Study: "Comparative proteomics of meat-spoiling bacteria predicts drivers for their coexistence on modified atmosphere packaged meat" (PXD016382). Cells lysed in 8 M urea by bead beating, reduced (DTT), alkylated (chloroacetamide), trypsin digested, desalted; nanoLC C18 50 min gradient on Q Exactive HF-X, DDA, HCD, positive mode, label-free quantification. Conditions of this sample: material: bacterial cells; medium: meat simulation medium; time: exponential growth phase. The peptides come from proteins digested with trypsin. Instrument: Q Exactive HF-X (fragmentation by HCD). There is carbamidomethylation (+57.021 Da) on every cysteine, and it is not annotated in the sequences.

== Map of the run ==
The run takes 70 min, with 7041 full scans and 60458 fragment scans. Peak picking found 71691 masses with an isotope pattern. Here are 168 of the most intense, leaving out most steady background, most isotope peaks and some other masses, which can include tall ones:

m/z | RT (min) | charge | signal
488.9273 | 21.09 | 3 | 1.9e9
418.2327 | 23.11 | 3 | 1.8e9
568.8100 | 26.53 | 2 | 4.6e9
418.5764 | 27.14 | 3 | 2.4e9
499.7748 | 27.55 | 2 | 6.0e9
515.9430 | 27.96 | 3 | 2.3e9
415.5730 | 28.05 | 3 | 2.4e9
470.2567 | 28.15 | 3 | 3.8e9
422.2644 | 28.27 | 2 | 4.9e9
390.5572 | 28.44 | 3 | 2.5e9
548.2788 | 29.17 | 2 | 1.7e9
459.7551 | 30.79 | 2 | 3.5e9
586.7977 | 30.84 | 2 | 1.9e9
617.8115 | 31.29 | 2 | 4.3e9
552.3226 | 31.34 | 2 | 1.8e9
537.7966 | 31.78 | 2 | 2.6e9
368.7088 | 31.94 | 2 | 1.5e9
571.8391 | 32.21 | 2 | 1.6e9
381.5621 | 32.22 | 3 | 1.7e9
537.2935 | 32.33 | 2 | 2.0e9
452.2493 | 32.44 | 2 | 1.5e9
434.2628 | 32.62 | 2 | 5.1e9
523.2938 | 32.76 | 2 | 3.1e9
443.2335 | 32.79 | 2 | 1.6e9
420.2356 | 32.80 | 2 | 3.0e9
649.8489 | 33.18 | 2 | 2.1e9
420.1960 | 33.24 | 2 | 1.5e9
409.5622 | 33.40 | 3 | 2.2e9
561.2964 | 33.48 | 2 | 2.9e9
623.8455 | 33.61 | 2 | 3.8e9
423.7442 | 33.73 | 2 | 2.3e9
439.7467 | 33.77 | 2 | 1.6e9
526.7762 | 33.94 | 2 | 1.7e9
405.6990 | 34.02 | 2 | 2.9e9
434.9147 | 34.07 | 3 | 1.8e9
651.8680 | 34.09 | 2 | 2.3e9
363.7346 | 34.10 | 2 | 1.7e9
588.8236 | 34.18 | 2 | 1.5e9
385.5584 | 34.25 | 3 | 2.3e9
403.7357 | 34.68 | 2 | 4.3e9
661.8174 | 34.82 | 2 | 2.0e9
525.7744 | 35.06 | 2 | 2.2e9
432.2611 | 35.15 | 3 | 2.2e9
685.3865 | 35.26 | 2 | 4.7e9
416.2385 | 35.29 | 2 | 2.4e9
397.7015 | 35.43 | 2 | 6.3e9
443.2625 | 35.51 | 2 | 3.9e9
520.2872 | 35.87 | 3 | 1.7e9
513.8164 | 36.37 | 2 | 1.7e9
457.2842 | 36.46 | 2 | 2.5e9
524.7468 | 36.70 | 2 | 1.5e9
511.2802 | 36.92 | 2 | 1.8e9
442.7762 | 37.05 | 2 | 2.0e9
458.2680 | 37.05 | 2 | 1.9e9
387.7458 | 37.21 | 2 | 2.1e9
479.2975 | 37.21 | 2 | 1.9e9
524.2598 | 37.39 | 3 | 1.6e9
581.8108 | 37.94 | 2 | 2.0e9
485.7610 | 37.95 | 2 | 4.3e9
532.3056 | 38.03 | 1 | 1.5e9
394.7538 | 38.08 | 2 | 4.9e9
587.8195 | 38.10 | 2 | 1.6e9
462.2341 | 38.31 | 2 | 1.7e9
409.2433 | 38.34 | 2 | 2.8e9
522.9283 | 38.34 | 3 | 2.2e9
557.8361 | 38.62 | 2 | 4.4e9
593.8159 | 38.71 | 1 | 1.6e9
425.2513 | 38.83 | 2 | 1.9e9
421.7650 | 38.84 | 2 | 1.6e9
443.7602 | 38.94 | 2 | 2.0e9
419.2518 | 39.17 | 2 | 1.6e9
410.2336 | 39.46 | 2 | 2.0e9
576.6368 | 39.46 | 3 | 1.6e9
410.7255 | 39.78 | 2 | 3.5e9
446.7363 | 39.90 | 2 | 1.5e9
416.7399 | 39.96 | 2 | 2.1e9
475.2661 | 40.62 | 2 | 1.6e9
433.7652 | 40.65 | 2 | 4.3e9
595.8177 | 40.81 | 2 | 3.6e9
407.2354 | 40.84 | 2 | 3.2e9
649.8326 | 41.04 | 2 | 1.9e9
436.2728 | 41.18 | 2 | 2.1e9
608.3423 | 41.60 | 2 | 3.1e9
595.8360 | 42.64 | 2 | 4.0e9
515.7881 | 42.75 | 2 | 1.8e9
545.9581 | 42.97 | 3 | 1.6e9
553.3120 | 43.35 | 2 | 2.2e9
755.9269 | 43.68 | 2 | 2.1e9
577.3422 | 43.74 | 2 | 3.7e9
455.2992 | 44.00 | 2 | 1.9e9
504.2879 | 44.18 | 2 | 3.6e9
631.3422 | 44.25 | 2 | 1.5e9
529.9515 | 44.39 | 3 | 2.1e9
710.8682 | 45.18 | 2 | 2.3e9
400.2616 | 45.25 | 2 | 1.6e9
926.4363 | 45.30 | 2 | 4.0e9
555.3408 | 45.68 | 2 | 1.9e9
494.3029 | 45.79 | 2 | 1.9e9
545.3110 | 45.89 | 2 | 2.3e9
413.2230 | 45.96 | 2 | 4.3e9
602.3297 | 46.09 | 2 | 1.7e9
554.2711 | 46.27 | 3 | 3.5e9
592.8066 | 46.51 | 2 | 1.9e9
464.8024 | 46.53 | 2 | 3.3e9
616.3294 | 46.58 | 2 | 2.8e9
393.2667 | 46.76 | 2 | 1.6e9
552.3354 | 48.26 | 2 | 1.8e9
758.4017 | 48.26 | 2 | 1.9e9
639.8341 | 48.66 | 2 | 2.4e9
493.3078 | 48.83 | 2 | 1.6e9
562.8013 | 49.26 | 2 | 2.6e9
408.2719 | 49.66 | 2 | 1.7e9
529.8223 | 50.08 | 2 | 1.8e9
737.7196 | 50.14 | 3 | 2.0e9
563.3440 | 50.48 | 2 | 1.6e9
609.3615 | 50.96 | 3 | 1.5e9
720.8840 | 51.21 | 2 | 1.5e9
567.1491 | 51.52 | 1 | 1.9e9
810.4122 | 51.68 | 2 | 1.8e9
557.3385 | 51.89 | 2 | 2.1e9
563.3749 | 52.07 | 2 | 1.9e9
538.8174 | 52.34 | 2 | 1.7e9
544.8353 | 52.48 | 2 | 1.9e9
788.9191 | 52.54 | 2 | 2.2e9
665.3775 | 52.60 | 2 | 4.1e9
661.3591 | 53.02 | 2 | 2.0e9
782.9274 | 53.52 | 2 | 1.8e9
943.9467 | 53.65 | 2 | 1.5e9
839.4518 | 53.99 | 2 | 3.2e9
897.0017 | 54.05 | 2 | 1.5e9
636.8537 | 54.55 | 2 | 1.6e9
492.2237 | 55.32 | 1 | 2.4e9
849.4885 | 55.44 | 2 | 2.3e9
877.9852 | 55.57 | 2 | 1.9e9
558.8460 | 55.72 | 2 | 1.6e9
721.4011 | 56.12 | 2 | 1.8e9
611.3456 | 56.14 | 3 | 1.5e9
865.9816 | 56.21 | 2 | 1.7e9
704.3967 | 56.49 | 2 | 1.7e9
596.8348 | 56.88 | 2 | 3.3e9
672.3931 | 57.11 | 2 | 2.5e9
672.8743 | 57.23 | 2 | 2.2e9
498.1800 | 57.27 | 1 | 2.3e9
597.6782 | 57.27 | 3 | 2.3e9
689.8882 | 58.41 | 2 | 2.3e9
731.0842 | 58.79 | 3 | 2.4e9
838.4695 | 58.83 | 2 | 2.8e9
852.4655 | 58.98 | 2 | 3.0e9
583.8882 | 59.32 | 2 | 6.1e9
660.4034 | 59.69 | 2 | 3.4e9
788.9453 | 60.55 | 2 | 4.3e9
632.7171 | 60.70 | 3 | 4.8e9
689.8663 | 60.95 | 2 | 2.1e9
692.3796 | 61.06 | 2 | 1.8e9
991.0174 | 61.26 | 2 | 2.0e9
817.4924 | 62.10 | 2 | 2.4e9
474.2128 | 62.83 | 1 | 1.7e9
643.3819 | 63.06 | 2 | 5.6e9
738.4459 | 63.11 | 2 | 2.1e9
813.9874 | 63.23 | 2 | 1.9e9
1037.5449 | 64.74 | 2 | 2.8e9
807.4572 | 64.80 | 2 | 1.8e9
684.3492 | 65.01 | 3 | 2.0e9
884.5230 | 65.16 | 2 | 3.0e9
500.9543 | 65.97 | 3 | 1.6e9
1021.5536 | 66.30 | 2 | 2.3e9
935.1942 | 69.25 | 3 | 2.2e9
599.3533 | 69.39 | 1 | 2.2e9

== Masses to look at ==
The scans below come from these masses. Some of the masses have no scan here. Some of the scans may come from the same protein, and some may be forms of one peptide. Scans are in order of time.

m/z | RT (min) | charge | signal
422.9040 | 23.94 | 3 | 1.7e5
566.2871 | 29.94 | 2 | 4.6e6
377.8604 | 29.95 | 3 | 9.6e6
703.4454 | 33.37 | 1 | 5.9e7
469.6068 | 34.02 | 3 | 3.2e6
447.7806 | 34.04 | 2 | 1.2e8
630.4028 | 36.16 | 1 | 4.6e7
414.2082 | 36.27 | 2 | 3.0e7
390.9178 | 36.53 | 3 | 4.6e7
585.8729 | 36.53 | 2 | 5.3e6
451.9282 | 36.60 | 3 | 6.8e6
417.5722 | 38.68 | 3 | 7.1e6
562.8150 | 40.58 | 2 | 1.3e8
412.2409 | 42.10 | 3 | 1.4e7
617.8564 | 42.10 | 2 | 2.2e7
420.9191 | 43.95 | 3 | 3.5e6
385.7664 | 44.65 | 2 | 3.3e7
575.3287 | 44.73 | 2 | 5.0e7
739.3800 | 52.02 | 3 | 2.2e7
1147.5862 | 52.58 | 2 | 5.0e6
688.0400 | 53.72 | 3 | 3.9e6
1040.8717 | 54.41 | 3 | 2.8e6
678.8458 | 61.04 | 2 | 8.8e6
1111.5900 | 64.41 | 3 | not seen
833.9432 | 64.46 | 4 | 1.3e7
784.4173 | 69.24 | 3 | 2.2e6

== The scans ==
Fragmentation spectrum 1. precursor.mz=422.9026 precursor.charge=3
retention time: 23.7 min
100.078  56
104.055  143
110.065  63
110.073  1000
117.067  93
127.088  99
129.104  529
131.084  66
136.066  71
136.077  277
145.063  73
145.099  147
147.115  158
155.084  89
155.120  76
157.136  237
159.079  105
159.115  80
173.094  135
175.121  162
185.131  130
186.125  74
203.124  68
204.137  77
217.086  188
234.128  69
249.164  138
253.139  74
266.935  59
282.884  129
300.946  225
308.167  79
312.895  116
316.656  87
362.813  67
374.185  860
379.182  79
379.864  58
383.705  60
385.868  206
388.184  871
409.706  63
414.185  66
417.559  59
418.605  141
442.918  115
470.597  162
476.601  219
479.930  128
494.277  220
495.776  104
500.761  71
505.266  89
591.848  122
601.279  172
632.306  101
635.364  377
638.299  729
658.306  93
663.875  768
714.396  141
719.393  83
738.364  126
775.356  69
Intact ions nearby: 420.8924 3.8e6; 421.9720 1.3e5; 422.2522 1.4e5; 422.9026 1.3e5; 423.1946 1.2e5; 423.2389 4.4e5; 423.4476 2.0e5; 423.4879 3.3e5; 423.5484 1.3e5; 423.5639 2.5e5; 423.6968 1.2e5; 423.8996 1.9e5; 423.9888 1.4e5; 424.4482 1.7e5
Candidate peptides: no confident match

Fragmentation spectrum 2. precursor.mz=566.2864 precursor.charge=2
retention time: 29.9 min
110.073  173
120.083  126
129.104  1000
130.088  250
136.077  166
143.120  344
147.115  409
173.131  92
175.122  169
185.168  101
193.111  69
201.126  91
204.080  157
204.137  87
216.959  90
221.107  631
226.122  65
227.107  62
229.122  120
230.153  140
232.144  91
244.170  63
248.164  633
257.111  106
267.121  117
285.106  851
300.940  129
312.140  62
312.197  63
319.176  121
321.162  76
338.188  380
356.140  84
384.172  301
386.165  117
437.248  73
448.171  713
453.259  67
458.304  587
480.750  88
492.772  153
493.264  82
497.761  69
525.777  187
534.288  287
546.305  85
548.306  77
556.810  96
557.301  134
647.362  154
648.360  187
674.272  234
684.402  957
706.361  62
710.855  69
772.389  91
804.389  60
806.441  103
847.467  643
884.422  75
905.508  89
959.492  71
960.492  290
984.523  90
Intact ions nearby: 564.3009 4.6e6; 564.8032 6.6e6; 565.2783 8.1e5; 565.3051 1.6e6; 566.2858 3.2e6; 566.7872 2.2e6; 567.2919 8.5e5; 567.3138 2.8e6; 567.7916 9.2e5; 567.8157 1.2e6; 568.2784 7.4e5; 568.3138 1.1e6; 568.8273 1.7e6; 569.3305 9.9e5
Candidate peptides:
1. M[Oxidation]HYPEPITK - 99%
Source protein: Recombination protein RecR (recR, A0A1D2KF78)
Labelled peaks: 129.104 is y1-H2O, 684.402 is y6, 285.106 is b2, 448.171 is b3, 847.467 is y7, 248.164 is y2, 221.107 is b2-CH4SO, 458.304 is y4, 147.115 is y1, 384.172 is b3-CH4SO, 534.288 is prec-CH4SO++, 130.088 is y1-NH3, 674.272 is b5, 110.073 is Imm-H, 136.077 is Imm-Y, 492.772 is y8++, 230.153 is y2-H2O, 386.165 is b6++, 257.111 is a2, 984.523 is y8, 437.248 is int PEPI, 312.197 is int PIT, 227.107 is int PE

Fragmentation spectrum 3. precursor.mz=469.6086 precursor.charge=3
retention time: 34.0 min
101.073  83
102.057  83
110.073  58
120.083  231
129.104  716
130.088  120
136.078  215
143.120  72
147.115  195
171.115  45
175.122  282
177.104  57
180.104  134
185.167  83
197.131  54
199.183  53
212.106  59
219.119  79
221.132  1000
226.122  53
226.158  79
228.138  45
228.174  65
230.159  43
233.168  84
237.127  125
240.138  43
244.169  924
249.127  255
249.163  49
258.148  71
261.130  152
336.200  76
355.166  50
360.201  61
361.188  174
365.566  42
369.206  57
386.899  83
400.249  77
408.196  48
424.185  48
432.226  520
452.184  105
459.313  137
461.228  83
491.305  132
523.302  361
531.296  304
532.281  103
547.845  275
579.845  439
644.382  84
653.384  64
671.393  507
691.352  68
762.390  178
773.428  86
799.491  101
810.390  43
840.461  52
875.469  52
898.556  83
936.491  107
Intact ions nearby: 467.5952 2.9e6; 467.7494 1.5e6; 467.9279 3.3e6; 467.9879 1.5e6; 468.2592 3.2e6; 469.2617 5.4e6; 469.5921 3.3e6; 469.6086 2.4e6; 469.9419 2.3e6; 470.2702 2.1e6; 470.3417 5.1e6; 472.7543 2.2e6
Candidate peptides:
1. TFIM[Oxidation]VKPDGVKR - 90%
Source protein: Nucleoside diphosphate kinase (ndk, A0A2X0RLA0)
Labelled peaks: 221.132 is a2, 671.393 is y6, 579.845 is y10++, 523.302 is y9++, 175.122 is y1, 547.845 is y10-CH4SO++, 249.127 is b2, 120.083 is Imm-F, 459.313 is y4, 491.305 is y9-CH4SO++, 799.491 is y7, 386.899 is y10+++, 898.556 is y8, 400.249 is y7++, 336.200 is y6++, 653.384 is y11++, 360.201 is b6-NH3++, 230.159 is y4++

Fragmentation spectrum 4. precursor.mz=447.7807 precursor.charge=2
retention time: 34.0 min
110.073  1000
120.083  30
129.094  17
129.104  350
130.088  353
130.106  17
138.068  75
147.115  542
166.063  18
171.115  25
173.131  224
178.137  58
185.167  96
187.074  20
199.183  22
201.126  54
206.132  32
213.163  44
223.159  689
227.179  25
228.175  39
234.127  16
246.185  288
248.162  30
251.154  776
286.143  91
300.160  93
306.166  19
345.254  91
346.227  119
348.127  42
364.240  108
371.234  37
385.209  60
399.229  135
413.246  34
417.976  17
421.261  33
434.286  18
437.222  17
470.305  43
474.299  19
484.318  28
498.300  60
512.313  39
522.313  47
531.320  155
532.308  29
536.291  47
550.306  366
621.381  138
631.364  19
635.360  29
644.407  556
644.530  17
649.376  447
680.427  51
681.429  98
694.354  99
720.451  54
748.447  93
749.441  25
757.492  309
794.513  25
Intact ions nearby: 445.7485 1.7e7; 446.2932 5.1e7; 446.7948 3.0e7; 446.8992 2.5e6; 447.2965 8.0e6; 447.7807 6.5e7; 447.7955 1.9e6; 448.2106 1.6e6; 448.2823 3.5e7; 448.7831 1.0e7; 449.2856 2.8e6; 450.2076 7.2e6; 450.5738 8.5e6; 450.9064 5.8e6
Candidate peptides:
1. HLIGEVVK - 99%
Source protein: Nucleoside diphosphate kinase (ndk, A0A2X0RLA0)
Labelled peaks: 110.073 is Imm-H, 251.154 is b2, 223.159 is a2, 644.407 is y6, 147.115 is y1, 649.376 is b6, 550.306 is b5, 130.088 is y1-NH3, 129.104 is y1-H2O, 757.492 is y7, 246.185 is y2, 531.320 is y5, 621.381 is a6, 399.229 is int IGEV, 346.227 is b3-H2O, 364.240 is b3, 748.447 is b7, 300.160 is int IGE, 286.143 is int GEV, 345.254 is y3, 720.451 is a7, 522.313 is a5, 228.175 is y2-H2O, 413.246 is int LIGE, 421.261 is b4, 171.115 is int IG, 227.179 is int LI, 199.183 is int LI-CO, 187.074 is int GE, 631.364 is b6-H2O, 474.299 is y4, 130.106 is y1-H2O isotope

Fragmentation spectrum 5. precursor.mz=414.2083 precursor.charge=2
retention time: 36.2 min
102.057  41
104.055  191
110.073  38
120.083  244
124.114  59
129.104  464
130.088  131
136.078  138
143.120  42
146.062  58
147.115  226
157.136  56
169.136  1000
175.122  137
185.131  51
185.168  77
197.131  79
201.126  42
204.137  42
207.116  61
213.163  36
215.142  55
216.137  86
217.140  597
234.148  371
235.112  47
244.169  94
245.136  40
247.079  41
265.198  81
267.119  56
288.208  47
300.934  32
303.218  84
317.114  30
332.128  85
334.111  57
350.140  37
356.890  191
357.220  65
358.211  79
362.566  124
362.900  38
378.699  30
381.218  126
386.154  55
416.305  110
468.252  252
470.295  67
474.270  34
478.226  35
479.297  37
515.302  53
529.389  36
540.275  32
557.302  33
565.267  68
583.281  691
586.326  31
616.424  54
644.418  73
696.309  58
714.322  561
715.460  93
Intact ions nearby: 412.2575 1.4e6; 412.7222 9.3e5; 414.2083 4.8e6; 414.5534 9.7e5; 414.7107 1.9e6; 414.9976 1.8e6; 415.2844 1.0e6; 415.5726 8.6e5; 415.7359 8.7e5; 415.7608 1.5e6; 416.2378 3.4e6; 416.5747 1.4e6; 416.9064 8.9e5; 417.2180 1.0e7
Candidate peptides:
1. LMDSFSK - 99%
Source protein: Recombination protein RecR (recR, A0A1D2KF78)
Labelled peaks: 583.281 is y5, 217.140 is a2, 714.322 is y6, 129.104 is y1-H2O, 234.148 is y2, 468.252 is y4, 120.083 is Imm-F, 147.115 is y1, 104.055 is Imm-M, 130.088 is y1-NH3, 381.218 is y3, 216.137 is y2-H2O, 332.128 is int DSF-H2O, 565.267 is y5-H2O, 207.116 is int SF-CO, 696.309 is y6-H2O, 334.111 is int MDS, 235.112 is int SF, 247.079 is int MD, 245.136 is b2, 350.140 is int DSF

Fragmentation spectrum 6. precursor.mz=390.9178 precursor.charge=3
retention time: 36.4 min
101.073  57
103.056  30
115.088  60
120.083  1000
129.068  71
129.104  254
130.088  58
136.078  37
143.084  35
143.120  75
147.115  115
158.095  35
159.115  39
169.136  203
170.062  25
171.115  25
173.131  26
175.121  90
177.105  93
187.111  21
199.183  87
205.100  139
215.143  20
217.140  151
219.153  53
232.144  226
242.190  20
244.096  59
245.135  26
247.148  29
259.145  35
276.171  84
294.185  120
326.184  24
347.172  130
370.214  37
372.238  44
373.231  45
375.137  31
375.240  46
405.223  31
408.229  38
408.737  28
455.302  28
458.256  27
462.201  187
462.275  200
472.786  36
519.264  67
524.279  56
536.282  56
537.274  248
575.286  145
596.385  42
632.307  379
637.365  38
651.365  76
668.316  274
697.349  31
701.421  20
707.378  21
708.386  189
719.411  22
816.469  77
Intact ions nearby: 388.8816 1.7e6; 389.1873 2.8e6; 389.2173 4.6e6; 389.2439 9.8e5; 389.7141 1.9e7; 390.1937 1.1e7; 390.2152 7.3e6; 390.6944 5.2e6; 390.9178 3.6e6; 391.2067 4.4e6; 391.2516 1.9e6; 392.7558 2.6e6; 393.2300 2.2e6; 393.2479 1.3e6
Candidate peptides:
1. LIKPSGISVTR - 99%
Source protein: Recombination protein RecR (recR, A0A1D2KF78)
Labelled peaks: 169.136 is b3-H2O++, 462.275 is y4, 175.121 is y1, 199.183 is a2, 276.171 is y2, 816.469 is y8, 375.240 is y3, 596.385 is b6, 472.786 is y9++, 259.145 is y2-NH3, 158.095 is y1-NH3, 408.737 is y8++, 719.411 is y7

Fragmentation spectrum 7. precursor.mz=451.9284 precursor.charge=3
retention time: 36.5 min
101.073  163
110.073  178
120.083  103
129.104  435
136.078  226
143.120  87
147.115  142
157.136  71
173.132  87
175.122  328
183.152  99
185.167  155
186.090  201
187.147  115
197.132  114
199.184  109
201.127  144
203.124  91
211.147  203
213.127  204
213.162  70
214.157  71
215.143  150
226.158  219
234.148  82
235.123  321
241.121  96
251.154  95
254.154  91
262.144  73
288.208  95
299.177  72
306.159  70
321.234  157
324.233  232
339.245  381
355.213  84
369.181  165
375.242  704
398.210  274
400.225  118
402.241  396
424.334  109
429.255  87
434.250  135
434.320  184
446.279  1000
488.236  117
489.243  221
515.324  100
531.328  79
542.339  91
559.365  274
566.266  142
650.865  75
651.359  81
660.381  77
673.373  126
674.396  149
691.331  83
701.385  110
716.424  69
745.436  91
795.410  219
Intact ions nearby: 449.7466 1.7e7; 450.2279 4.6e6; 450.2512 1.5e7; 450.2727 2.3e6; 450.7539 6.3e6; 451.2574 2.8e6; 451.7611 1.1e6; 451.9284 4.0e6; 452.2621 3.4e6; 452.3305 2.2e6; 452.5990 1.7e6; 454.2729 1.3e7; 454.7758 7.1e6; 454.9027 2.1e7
Candidate peptides:
1. TKHLEADLASIR - 98%
Source protein: Nucleoside diphosphate kinase (ndk, A0A2X0RLA0)
Labelled peaks: 446.279 is y4, 375.242 is y3, 175.122 is y1, 398.210 is b7++, 559.365 is y5, 795.410 is b7, 213.127 is b2-NH3, 110.073 is Imm-H, 674.396 is y6, 288.208 is y2, 745.436 is y7, 542.339 is y5-NH3, 429.255 is y4-NH3

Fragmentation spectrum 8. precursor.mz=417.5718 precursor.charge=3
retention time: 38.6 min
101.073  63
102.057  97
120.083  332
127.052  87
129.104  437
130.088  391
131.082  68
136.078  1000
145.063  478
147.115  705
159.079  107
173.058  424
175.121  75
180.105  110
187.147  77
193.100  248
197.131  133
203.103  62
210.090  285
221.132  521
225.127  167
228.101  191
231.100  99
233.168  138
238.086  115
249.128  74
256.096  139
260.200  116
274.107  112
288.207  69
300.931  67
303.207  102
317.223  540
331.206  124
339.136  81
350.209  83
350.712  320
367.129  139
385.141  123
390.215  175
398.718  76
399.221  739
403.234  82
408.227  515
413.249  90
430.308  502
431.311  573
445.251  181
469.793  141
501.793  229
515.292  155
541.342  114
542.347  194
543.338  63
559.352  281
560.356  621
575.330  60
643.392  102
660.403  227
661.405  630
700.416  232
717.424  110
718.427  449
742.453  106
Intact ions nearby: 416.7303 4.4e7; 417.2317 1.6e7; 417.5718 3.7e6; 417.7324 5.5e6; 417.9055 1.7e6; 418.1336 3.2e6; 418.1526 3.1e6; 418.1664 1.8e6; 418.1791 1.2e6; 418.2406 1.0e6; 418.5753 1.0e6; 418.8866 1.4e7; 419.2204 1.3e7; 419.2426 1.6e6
Compared with scan 3, this peptide measures about 156.11 Da lighter. The peaks in common include scan 3's b2. Shifted by that mass, divided by the ion's charge: scan 3's y4 to 303.207 (y3 here), y6 to 515.292 (y5 here), y7 to 643.392 (y6 here), y8 to 742.453 (y7 here), y9++ to 445.251 (y8++ here).
Candidate peptides:
1. TFIM[Oxidation]VKPDGVK - 99%
Source protein: Nucleoside diphosphate kinase (ndk, A0A2X0RLA0)
Labelled peaks: 147.115 is y1, 221.132 is a2, 129.104 is y1-H2O, 130.088 is y1-NH3, 120.083 is Imm-F, 501.793 is y9++, 445.251 is y8++, 515.292 is y5, 469.793 is y9-CH4SO++, 742.453 is y7, 303.207 is y3, 643.392 is y6, 413.249 is y8-CH4SO++, 249.128 is b2, 575.330 is y10++

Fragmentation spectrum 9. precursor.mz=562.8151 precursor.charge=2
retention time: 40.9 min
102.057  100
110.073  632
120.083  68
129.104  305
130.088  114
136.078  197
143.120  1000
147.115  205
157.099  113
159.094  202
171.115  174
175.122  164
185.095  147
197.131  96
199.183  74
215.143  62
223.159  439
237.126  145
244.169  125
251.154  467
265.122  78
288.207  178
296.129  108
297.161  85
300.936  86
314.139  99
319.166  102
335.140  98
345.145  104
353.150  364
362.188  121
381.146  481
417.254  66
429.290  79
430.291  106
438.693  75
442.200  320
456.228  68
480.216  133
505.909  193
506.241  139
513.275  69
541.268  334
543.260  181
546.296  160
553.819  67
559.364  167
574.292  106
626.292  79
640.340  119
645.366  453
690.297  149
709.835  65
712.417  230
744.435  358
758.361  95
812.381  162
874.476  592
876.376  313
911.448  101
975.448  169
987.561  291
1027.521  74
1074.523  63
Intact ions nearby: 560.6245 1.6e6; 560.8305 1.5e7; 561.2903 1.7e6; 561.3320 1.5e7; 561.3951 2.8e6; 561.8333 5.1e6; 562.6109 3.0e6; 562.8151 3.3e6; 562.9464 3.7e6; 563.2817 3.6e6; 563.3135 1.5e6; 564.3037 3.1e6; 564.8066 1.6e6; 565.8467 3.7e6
Compared with scan 7, the neutral mass is about 229.15 Da lighter. Shared peaks include scan 7's y1, y2 and y5.
Candidate peptides:
1. HLEADLASIR - 99%
Source protein: Nucleoside diphosphate kinase (ndk, A0A2X0RLA0)
Labelled peaks: 110.073 is Imm-H, 874.476 is y8, 251.154 is b2, 223.159 is a2, 987.561 is y9, 288.207 is y2, 559.364 is y5, 175.122 is y1, 362.188 is b3-H2O, 102.057 is Imm-E

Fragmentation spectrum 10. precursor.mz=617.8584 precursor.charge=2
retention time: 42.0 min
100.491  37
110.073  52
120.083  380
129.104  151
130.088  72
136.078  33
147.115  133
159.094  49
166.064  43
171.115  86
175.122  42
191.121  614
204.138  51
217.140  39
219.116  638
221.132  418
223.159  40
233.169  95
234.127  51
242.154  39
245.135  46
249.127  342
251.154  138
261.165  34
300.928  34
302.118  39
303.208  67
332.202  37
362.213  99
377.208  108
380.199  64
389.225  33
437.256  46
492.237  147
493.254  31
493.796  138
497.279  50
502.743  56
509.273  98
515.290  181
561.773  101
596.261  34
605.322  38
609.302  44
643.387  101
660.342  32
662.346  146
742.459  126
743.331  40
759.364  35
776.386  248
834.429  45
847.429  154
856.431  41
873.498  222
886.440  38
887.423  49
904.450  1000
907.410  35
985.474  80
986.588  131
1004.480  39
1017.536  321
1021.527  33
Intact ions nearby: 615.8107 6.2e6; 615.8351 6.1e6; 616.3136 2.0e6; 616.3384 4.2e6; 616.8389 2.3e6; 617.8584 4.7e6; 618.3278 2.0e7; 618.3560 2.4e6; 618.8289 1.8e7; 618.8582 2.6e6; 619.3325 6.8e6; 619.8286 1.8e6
Against scan 8, this peptide measures about 15.99 Da lighter. Recurring here: that scan's b2, y1, y3, y5, y6 and y7. Shifted by that mass, divided by the ion's charge: that scan's y8++ to 437.256, y9++ to 493.796.
Candidate peptides:
1. TFIMVKPDGVK - 99%
Source protein: Nucleoside diphosphate kinase (ndk, A0A2X0RLA0)
Labelled peaks: 221.132 is a2, 120.083 is Imm-F, 249.127 is b2, 873.498 is y8, 515.290 is y5, 129.104 is y1-H2O, 493.796 is y9++, 147.115 is y1, 986.588 is y9, 742.459 is y7, 643.387 is y6, 362.213 is b3, 130.088 is y1-NH3, 303.208 is y3, 497.279 is y5-H2O, 437.256 is y8++, 493.254 is b4
Likely interfering peptide: AFIGANGIDTEK (2+, m/z 618.33): 219.116 is b2, 332.202 is b3, 377.208 is y3, 389.225 is b4, 492.237 is y4, 605.322 is y5, 662.346 is y6, 776.386 is y7, 847.429 is y8, 904.450 is y9, 1017.536 is y10

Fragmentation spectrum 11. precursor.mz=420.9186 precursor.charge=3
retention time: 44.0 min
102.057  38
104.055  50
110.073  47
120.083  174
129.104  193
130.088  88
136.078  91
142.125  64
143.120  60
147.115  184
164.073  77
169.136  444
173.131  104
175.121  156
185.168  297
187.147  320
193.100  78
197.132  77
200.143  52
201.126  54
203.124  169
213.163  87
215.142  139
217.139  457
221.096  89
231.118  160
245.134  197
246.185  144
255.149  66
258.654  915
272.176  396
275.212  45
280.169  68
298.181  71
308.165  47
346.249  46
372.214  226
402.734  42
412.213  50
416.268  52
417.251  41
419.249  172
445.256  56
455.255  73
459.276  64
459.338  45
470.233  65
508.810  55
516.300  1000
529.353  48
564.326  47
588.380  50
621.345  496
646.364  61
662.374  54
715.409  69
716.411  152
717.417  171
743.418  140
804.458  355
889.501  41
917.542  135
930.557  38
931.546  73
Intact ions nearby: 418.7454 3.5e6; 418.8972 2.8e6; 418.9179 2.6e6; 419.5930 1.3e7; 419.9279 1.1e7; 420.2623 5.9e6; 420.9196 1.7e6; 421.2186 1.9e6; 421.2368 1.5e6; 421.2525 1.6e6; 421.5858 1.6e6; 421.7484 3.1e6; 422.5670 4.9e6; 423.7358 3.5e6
Candidate peptides:
1. LMVISEELAKK - 99%
Source protein: Nucleoside diphosphate kinase (ndk, A0A2X0RLA0)
Labelled peaks: 217.139 is a2, 804.458 is y7, 245.134 is b2, 129.104 is y1-H2O, 147.115 is y1, 717.417 is y6, 917.542 is y8, 130.088 is y1-NH3, 459.276 is y8++, 508.810 is y9++, 104.055 is Imm-M, 588.380 is y5, 346.249 is y3, 459.338 is y4, 275.212 is y2, 402.734 is y7++, 102.057 is Imm-E

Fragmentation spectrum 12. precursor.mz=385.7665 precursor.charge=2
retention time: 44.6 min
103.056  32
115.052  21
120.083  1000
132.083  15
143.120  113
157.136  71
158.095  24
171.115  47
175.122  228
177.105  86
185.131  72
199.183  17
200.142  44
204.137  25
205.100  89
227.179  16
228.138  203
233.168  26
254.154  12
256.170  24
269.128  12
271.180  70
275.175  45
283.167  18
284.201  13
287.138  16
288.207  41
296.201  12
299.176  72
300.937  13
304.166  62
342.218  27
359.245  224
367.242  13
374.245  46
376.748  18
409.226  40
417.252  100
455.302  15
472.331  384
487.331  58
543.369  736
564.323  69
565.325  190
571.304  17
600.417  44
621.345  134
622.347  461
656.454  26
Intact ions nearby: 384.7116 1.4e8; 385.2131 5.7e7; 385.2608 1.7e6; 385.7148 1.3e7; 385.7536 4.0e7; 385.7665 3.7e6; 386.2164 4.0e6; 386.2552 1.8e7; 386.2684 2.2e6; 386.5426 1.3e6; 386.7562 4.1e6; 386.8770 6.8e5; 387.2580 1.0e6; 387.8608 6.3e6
Candidate peptides:
1. GLILVAGK - 80%
Source protein: Nucleoside diphosphate kinase (ndk, A0A2X0RLA0), if the peptide is right
Labelled peaks: 143.120 is a2, 487.331 is y5, 171.115 is b2, 374.245 is y4, 275.175 is y3, 600.417 is y6, 204.137 is y2, 284.201 is b3

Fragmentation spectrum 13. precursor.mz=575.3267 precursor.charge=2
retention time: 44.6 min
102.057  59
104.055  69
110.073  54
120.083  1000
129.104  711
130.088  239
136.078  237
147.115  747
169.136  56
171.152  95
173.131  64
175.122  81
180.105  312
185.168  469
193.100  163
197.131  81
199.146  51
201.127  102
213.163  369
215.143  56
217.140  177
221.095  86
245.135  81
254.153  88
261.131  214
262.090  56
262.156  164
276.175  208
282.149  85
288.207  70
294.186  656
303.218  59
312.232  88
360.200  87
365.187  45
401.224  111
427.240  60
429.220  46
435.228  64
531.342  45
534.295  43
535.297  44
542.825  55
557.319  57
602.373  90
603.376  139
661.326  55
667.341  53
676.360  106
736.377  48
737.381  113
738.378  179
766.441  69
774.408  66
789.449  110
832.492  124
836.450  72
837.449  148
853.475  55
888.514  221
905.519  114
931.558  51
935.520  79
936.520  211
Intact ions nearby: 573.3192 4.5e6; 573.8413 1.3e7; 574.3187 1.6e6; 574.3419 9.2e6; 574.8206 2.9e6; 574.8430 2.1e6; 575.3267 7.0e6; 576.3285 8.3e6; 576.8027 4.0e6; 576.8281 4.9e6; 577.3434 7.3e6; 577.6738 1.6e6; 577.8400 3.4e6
Candidate peptides:
1. LM[Oxidation]VISEELAK via the M+1 peak - 65%
Source protein: Nucleoside diphosphate kinase (ndk, A0A2X0RLA0), if the peptide is right
Labelled peaks: 147.115 is y1, 129.104 is y1-H2O, 130.088 is y1-NH3, 888.514 is y8, 261.131 is b2, 789.449 is y7, 676.360 is y6, 201.127 is y2-NH3, 360.200 is b3, 197.131 is b2-CH4SO, 104.055 is Imm-M, 102.057 is Imm-E, 542.825 is prec-CH4SO++

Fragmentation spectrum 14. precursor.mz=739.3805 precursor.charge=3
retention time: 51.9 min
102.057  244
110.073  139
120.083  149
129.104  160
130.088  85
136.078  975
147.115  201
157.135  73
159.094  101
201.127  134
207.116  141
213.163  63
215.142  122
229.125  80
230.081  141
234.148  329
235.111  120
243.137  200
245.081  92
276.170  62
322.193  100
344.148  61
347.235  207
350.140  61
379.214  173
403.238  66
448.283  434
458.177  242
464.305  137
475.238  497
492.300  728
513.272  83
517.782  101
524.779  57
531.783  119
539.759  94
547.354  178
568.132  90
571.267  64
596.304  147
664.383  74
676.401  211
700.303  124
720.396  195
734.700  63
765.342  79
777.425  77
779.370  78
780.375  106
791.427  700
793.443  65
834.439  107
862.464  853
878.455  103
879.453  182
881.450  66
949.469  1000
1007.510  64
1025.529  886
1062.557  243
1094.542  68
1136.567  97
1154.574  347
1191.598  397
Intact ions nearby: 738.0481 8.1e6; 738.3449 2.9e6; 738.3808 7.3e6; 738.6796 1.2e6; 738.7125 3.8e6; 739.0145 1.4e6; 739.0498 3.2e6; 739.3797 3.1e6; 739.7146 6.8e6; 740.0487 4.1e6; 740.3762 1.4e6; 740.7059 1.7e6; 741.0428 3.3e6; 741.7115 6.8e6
Candidate peptides:
1. IAHGLPMGGDLEYADEVTLSK - 99%
Source protein: Recombination protein RecR (recR, A0A1D2KF78)
Labelled peaks: 949.469 is b10, 136.078 is Imm-Y, 1025.529 is y9, 862.464 is y8, 492.300 is b5, 791.427 is y7, 475.238 is b10++, 448.283 is y4, 1191.598 is b12, 1154.574 is y10, 234.148 is y2, 102.057 is Imm-E, 1062.557 is b11, 458.177 is int PMGGD, 676.401 is y6, 347.235 is y3, 147.115 is y1, 243.137 is int LE, 720.396 is b7, 547.354 is y5, 379.214 is b4, 129.104 is y1-H2O, 596.304 is b12++, 230.081 is int GGD, 207.116 is int YA-CO, 110.073 is Imm-H, 464.305 is a5, 201.127 is int VT, 215.142 is int TL, 235.111 is int YA, 531.783 is b11++, 834.439 is b9, 322.193 is b3, 1136.567 is y10-H2O, 245.081 is int DE, 130.088 is y1-NH3, 513.272 is y9++, 777.425 is b8, 157.135 is a2, 571.267 is int PMGGDL, 1007.510 is y9-H2O, 350.140 is int YAD, 344.148 is int DEV

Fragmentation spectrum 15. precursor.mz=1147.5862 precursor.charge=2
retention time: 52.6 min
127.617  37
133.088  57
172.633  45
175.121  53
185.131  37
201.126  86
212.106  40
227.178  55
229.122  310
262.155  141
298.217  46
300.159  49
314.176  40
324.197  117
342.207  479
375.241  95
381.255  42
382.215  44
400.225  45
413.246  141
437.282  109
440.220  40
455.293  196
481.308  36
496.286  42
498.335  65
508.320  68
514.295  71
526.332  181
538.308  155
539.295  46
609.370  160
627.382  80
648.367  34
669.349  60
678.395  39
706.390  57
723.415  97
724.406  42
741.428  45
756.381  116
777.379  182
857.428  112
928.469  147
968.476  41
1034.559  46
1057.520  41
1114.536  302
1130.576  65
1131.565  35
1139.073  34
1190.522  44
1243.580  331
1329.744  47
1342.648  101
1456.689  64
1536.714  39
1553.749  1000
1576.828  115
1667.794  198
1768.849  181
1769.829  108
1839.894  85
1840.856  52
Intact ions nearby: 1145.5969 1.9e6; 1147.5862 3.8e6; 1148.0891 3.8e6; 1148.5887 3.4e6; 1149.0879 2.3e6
Candidate peptides:
1. EVILATNPNVEGEATSMYISR - 99%
Source protein: Recombination protein RecR (recR, A0A1D2KF78)
Labelled peaks: 1553.749 is y14, 342.207 is b3, 1243.580 is y11, 229.122 is b2, 1114.536 is y10, 1667.794 is y15, 455.293 is b4, 777.379 is y14++, 526.332 is b5, 1768.849 is y16, 609.370 is b6-H2O, 538.308 is y4, 928.469 is y8, 262.155 is y2, 324.197 is b3-H2O, 756.381 is y6, 857.428 is y7, 437.282 is b4-H2O, 1342.648 is y12, 723.415 is b7-H2O, 375.241 is y3, 201.126 is a2, 1839.894 is y17, 627.382 is b6, 508.320 is b5-H2O, 498.335 is a5, 1456.689 is y13, 669.349 is y5, 227.178 is int IL, 175.121 is y1, 1034.559 is b10-NH3, 298.217 is int ILA, 741.428 is b7, 400.225 is int LATN, 1057.520 is y9, 968.476 is y18-NH3++, 440.220 is int PNVE, 212.106 is int NP, 1536.714 is y14-NH3, 185.131 is int LA, 1139.073 is prec-NH3++

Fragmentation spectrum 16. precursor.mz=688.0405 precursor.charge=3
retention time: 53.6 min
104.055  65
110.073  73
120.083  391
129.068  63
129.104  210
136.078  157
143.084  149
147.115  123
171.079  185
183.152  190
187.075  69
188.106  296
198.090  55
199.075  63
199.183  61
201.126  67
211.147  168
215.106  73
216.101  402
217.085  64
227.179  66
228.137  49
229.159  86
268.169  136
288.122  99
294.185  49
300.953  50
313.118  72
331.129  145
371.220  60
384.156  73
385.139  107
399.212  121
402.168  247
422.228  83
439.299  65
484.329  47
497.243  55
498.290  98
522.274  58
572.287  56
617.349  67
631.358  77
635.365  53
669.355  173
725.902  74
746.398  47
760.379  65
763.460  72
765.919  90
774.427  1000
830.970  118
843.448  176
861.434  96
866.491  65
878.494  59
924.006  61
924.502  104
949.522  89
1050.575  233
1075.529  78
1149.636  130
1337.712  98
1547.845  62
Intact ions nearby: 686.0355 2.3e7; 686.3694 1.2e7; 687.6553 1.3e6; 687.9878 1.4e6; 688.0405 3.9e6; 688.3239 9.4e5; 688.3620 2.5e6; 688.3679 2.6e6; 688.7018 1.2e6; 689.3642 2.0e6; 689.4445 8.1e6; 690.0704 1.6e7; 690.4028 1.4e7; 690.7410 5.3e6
Candidate peptides:
1. NTDALPLGMVTADKINNFK - 90%
Source protein: Copper ABC transporter permease (CNY62_04030, A0A1D2LZ09)
Labelled peaks: 774.427 is y14++, 216.101 is b2, 120.083 is Imm-F, 188.106 is a2, 402.168 is b4, 1050.575 is y9, 129.104 is y1-H2O, 183.152 is int LP-CO, 669.355 is y12++, 211.147 is int LP, 331.129 is b3, 268.169 is int PLG, 1149.636 is y10, 147.115 is y1, 399.212 is int PLGM, 830.970 is y15++, 385.139 is b4-NH3, 924.502 is y17++ isotope, 288.122 is int TDA, 1337.712 is y12, 765.919 is y14-NH3++, 949.522 is y8, 725.902 is y13++, 384.156 is b4-H2O, 313.118 is b3-H2O, 763.460 is y6, 187.075 is int DA, 201.126 is int VT, 104.055 is Imm-M, 866.491 is y16++, 217.085 is int TD, 199.075 is b2-NH3, 1547.845 is y14, 924.006 is y17++, 878.494 is y7, 522.274 is y4, 497.243 is b5-H2O, 198.090 is b2-H2O, 635.365 is y5, 228.137 is int IN, 294.185 is y2

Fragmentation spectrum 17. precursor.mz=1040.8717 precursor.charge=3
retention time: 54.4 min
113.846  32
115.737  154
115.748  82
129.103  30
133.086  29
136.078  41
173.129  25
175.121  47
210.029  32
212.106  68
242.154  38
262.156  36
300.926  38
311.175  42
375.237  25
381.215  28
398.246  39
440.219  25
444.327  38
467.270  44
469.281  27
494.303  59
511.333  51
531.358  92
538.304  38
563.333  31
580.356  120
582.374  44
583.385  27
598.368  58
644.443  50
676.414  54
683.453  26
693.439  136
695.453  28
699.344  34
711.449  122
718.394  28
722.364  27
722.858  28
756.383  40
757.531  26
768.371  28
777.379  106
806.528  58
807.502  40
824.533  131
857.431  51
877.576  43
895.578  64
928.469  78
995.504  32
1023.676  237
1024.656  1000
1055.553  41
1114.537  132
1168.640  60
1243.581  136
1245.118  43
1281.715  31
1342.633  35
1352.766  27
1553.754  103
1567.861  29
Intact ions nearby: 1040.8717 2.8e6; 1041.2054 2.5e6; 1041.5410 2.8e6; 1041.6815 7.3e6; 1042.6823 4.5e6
Compared with scan 15, the neutral mass is about 826.44 Da heavier. The peaks in common include that scan's y4, y6, y7, y8, y10, y11, y14 and y14++. Shifted by that mass: scan 15's b2 to 1055.553 (b9 here), b3 to 1168.640 (b10 here), b4 to 1281.715 (b11 here), b5 to 1352.766 (b12 here), b7 to 1567.861 (b14 here).
Candidate peptides:
1. LQNDEVKEVILATNPNVEGEATSMYISR - 99%
Source protein: Recombination protein RecR (recR, A0A1D2KF78)
Labelled peaks: 1243.581 is y11, 1114.537 is y10, 777.379 is y14++, 1553.754 is y14, 928.469 is y8, 1168.640 is b10, 857.431 is y7, 175.121 is y1, 311.175 is int PNV, 136.078 is Imm-Y, 1055.553 is b9, 756.383 is y6, 242.154 is b2, 538.304 is y4, 262.156 is y2, 699.344 is b6, 1281.715 is b11, 1567.861 is b14, 768.371 is y14-H2O++, 1352.766 is b12, 440.219 is int PNVE, 375.237 is y3

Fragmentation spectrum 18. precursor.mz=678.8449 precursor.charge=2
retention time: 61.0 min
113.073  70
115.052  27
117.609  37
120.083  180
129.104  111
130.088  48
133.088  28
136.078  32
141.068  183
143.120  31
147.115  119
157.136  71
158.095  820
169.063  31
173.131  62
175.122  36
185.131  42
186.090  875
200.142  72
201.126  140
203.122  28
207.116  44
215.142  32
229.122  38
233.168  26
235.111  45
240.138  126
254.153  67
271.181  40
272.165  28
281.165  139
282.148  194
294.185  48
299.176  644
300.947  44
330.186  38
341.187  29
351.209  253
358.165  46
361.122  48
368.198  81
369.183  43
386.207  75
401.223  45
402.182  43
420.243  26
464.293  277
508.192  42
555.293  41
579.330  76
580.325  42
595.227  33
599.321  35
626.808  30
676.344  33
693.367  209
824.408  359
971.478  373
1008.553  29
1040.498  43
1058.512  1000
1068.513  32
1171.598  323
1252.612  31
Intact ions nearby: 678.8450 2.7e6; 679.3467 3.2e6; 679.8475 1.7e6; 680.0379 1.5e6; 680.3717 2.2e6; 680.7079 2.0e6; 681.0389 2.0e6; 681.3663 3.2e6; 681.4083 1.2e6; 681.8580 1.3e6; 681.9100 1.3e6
Candidate peptides:
1. NALSFMNDLGFK - 99%
Source protein: Copper ABC transporter permease (CNY62_04030, A0A1D2LZ09)
Labelled peaks: 1058.512 is y9, 186.090 is b2, 158.095 is a2, 299.176 is b3, 971.478 is y8, 824.408 is y7, 1171.598 is y10, 464.293 is y4, 351.209 is y3, 693.367 is y6, 282.148 is b3-NH3, 120.083 is Imm-F, 201.126 is int LS, 281.165 is b3-H2O, 147.115 is y1, 129.104 is y1-H2O, 368.198 is b4-H2O, 386.207 is b4, 157.136 is int AL-CO, 254.153 is int ALS-H2O, 173.131 is int LS-CO, 294.185 is y2, 361.122 is int MND, 130.088 is y1-NH3, 235.111 is int SF, 207.116 is int SF-CO, 1040.498 is y9-H2O, 369.183 is b4-NH3, 508.192 is int FMND, 185.131 is int AL, 271.181 is a3, 229.122 is int DL, 676.344 is y6-NH3, 169.063 is b2-NH3, 272.165 is int ALS

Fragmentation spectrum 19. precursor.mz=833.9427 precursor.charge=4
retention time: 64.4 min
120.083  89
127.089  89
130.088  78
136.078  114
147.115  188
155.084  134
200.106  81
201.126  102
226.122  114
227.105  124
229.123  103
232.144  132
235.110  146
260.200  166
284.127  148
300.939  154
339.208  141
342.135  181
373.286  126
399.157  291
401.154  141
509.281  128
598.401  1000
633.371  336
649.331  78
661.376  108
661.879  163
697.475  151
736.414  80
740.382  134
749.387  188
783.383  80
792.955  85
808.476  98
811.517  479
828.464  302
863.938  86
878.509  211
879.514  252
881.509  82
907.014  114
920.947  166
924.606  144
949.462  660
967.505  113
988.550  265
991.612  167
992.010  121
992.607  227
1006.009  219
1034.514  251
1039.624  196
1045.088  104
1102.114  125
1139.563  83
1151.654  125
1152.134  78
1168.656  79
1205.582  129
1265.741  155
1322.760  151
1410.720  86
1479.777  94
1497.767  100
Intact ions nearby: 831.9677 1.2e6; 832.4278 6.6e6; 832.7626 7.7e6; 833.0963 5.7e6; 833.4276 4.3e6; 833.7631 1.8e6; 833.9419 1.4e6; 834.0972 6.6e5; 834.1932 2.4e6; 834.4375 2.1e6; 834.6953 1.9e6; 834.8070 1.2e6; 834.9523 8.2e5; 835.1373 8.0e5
Candidate peptides:
1. DFGGLYHVLHGTISPMDGIGPEDINVPQLLK - 99%
Source protein: Recombination protein RecR (recR, A0A1D2KF78)
Labelled peaks: 598.401 is y5, 949.462 is b18++, 811.517 is y7, 633.371 is y11++, 399.157 is int GPED, 1034.514 is b20++, 1006.009 is b19++, 1039.624 is y9, 147.115 is y1, 749.387 is b14++, 342.135 is int PED, 260.200 is y2, 920.947 is b17++, 661.879 is y12++, 1265.741 is y11, 1322.760 is y12, 697.475 is y6, 284.127 is int GPE, 235.110 is a2, 924.606 is y8, 339.208 is int PQL, 401.154 is int PMDG, 155.084 is int GP, 740.382 is b14-H2O++, 373.286 is y3, 1151.654 is y10-NH3, 227.105 is int PE, 136.078 is Imm-Y, 226.122 is int PQ, 229.123 is int DI, 201.126 is int IS, 1497.767 is b14, 1479.777 is b14-H2O, 127.089 is int GP-CO, 120.083 is Imm-F, 1410.720 is b13, 1139.563 is b10, 649.331 is b12++, 130.088 is y1-NH3

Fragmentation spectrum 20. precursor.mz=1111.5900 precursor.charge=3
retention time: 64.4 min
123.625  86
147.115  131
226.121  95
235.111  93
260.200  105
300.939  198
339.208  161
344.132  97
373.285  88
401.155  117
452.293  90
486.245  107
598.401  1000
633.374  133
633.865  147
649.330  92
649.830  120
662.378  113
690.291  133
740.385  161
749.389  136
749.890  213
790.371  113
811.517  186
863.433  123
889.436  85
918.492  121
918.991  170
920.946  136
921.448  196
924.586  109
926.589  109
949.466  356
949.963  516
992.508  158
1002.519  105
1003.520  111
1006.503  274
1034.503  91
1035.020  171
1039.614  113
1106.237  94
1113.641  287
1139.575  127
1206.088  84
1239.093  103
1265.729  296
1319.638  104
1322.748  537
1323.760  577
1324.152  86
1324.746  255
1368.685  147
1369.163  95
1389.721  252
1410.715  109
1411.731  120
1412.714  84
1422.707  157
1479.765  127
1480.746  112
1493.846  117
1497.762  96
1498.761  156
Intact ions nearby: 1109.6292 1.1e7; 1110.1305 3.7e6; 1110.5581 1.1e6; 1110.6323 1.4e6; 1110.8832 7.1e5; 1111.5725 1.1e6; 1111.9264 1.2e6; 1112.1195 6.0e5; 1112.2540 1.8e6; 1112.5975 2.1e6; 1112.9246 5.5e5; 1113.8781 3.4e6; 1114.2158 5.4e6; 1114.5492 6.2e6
Same neutral mass as scan 19, at another charge and at about the same time. The peaks in common include scan 19's y3, y5, y7, y8, y9, y11, y11++ and y12.
Candidate peptides:
1. DFGGLYHVLHGTISPMDGIGPEDINVPQLLK - 99%
Source protein: Recombination protein RecR (recR, A0A1D2KF78)
Labelled peaks: 598.401 is y5, 1323.760 is y12 isotope, 1322.748 is y12, 949.963 is b18++ isotope, 949.466 is b18++, 1265.729 is y11, 749.890 is b14++ isotope, 921.448 is b17++ isotope, 811.517 is y7, 918.991 is y17++ isotope, 740.385 is b14-H2O++, 339.208 is int PQL, 1498.761 is b14 isotope, 749.389 is b14++, 920.946 is b17++, 633.374 is y11++, 147.115 is y1, 1479.765 is b14-H2O, 1139.575 is b10, 863.433 is b16++, 918.492 is y17++, 649.830 is b12++ isotope, 401.155 is int PMDG, 1039.614 is y9, 790.371 is b7, 1480.746 is b28++, 1003.520 is b9 isotope, 1410.715 is b13, 924.586 is y8, 260.200 is y2, 1002.519 is b9, 344.132 is int PMD, 1497.762 is b14, 226.121 is int PQ, 235.111 is a2, 649.330 is b12++, 1034.503 is b20++, 452.293 is int PQLL, 373.285 is y3, 889.436 is b8

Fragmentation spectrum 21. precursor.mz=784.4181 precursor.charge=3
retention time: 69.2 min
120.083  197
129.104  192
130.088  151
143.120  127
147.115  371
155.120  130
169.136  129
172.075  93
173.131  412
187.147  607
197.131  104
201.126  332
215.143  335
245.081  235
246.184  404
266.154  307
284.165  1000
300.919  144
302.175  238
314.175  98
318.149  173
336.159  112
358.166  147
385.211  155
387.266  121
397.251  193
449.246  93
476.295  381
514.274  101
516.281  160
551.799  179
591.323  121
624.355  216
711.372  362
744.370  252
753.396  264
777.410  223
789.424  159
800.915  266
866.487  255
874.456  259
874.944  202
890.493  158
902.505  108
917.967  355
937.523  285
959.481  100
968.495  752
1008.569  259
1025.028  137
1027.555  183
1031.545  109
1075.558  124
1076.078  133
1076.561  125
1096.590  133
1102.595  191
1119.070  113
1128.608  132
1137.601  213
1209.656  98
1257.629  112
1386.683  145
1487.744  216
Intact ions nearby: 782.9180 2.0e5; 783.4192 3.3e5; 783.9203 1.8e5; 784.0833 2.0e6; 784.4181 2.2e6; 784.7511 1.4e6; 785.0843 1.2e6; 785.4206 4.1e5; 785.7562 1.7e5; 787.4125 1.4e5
Candidate peptides:
1. LSTITSFLTEETHLWDMVVK via the M+1 peak - 99%
Source protein: Copper ABC transporter permease (CNY62_04030, A0A1D2LZ09)
Labelled peaks: 284.165 is b3-H2O, 968.495 is y16++, 187.147 is int TI-CO, 173.131 is y3++, 246.184 is y2, 476.295 is y4, 147.115 is y1, 917.967 is y15++, 215.143 is int TI, 201.126 is b2, 800.915 is y13++, 874.456 is y14++, 744.370 is y12++, 302.175 is b3, 777.410 is y6, 1487.744 is y12, 120.083 is Imm-F, 397.251 is b4-H2O, 129.104 is y1-H2O, 1027.555 is y8, 318.149 is int TSF-H2O, 890.493 is y7, 130.088 is y1-NH3, 1386.683 is y11, 1025.028 is y17++, 1128.608 is y9, 1075.558 is y18++, 591.323 is y5, 1119.070 is y19++, 1257.629 is y10, 336.159 is int TSF, 197.131 is int TI-H2O, 514.274 is y8++, 959.481 is y16-H2O++, 449.246 is int ITSF

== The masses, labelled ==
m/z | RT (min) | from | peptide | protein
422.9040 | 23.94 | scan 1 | unknown | -
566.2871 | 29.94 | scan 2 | M[Oxidation]HYPEPITK | recR
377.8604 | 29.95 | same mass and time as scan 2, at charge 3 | M[Oxidation]HYPEPITK | recR
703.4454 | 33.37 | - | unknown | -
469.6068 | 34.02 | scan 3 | TFIM[Oxidation]VKPDGVKR | ndk
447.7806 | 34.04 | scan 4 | HLIGEVVK | ndk
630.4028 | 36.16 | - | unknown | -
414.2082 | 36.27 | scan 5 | LMDSFSK | recR
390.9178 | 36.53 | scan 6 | LIKPSGISVTR | recR
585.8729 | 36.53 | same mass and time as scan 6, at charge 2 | LIKPSGISVTR | recR
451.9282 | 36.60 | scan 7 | TKHLEADLASIR | ndk
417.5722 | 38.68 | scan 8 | TFIM[Oxidation]VKPDGVK | ndk
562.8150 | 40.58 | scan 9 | HLEADLASIR | ndk
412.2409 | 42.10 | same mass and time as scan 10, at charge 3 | TFIMVKPDGVK | ndk
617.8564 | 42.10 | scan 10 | TFIMVKPDGVK | ndk
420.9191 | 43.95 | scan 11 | LMVISEELAKK | ndk
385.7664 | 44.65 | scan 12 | GLILVAGK (uncertain) | ndk, if the peptide is right
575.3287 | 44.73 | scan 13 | LM[Oxidation]VISEELAK via the M+1 peak (uncertain) | ndk, if the peptide is right
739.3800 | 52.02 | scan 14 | IAHGLPMGGDLEYADEVTLSK | recR
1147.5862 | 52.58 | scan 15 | EVILATNPNVEGEATSMYISR | recR
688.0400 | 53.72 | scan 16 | NTDALPLGMVTADKINNFK | Copper ABC transporter permease (A0A1D2LZ09)
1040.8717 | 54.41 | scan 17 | LQNDEVKEVILATNPNVEGEATSMYISR | recR
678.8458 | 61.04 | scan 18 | NALSFMNDLGFK | Copper ABC transporter permease (A0A1D2LZ09)
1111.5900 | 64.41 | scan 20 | DFGGLYHVLHGTISPMDGIGPEDINVPQLLK | recR
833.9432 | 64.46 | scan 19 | DFGGLYHVLHGTISPMDGIGPEDINVPQLLK | recR
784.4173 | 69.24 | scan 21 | LSTITSFLTEETHLWDMVVK via the M+1 peak | Copper ABC transporter permease (A0A1D2LZ09)

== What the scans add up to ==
- Scans 2, 5, 6, 14, 15, 17, 19 and 20: 7 peptides of Recombination protein RecR (recR, A0A1D2KF78). These scans cover residues 1-16, 99-129 and 131-190 of its 198 residues.
- Scans 3, 4, 7, 8, 9, 10 and 11: 6 peptides of Nucleoside diphosphate kinase (ndk, A0A2X0RLA0). These scans cover residues 4-23, 37-47 and 91-102 of its 137 residues. Scans 12 and 13 may belong here too.
- Scans 16, 18 and 21: 3 peptides of Copper ABC transporter permease (CNY62_04030, A0A1D2LZ09). These scans cover residues 260-279, 530-541 and 592-610 of its 870 residues.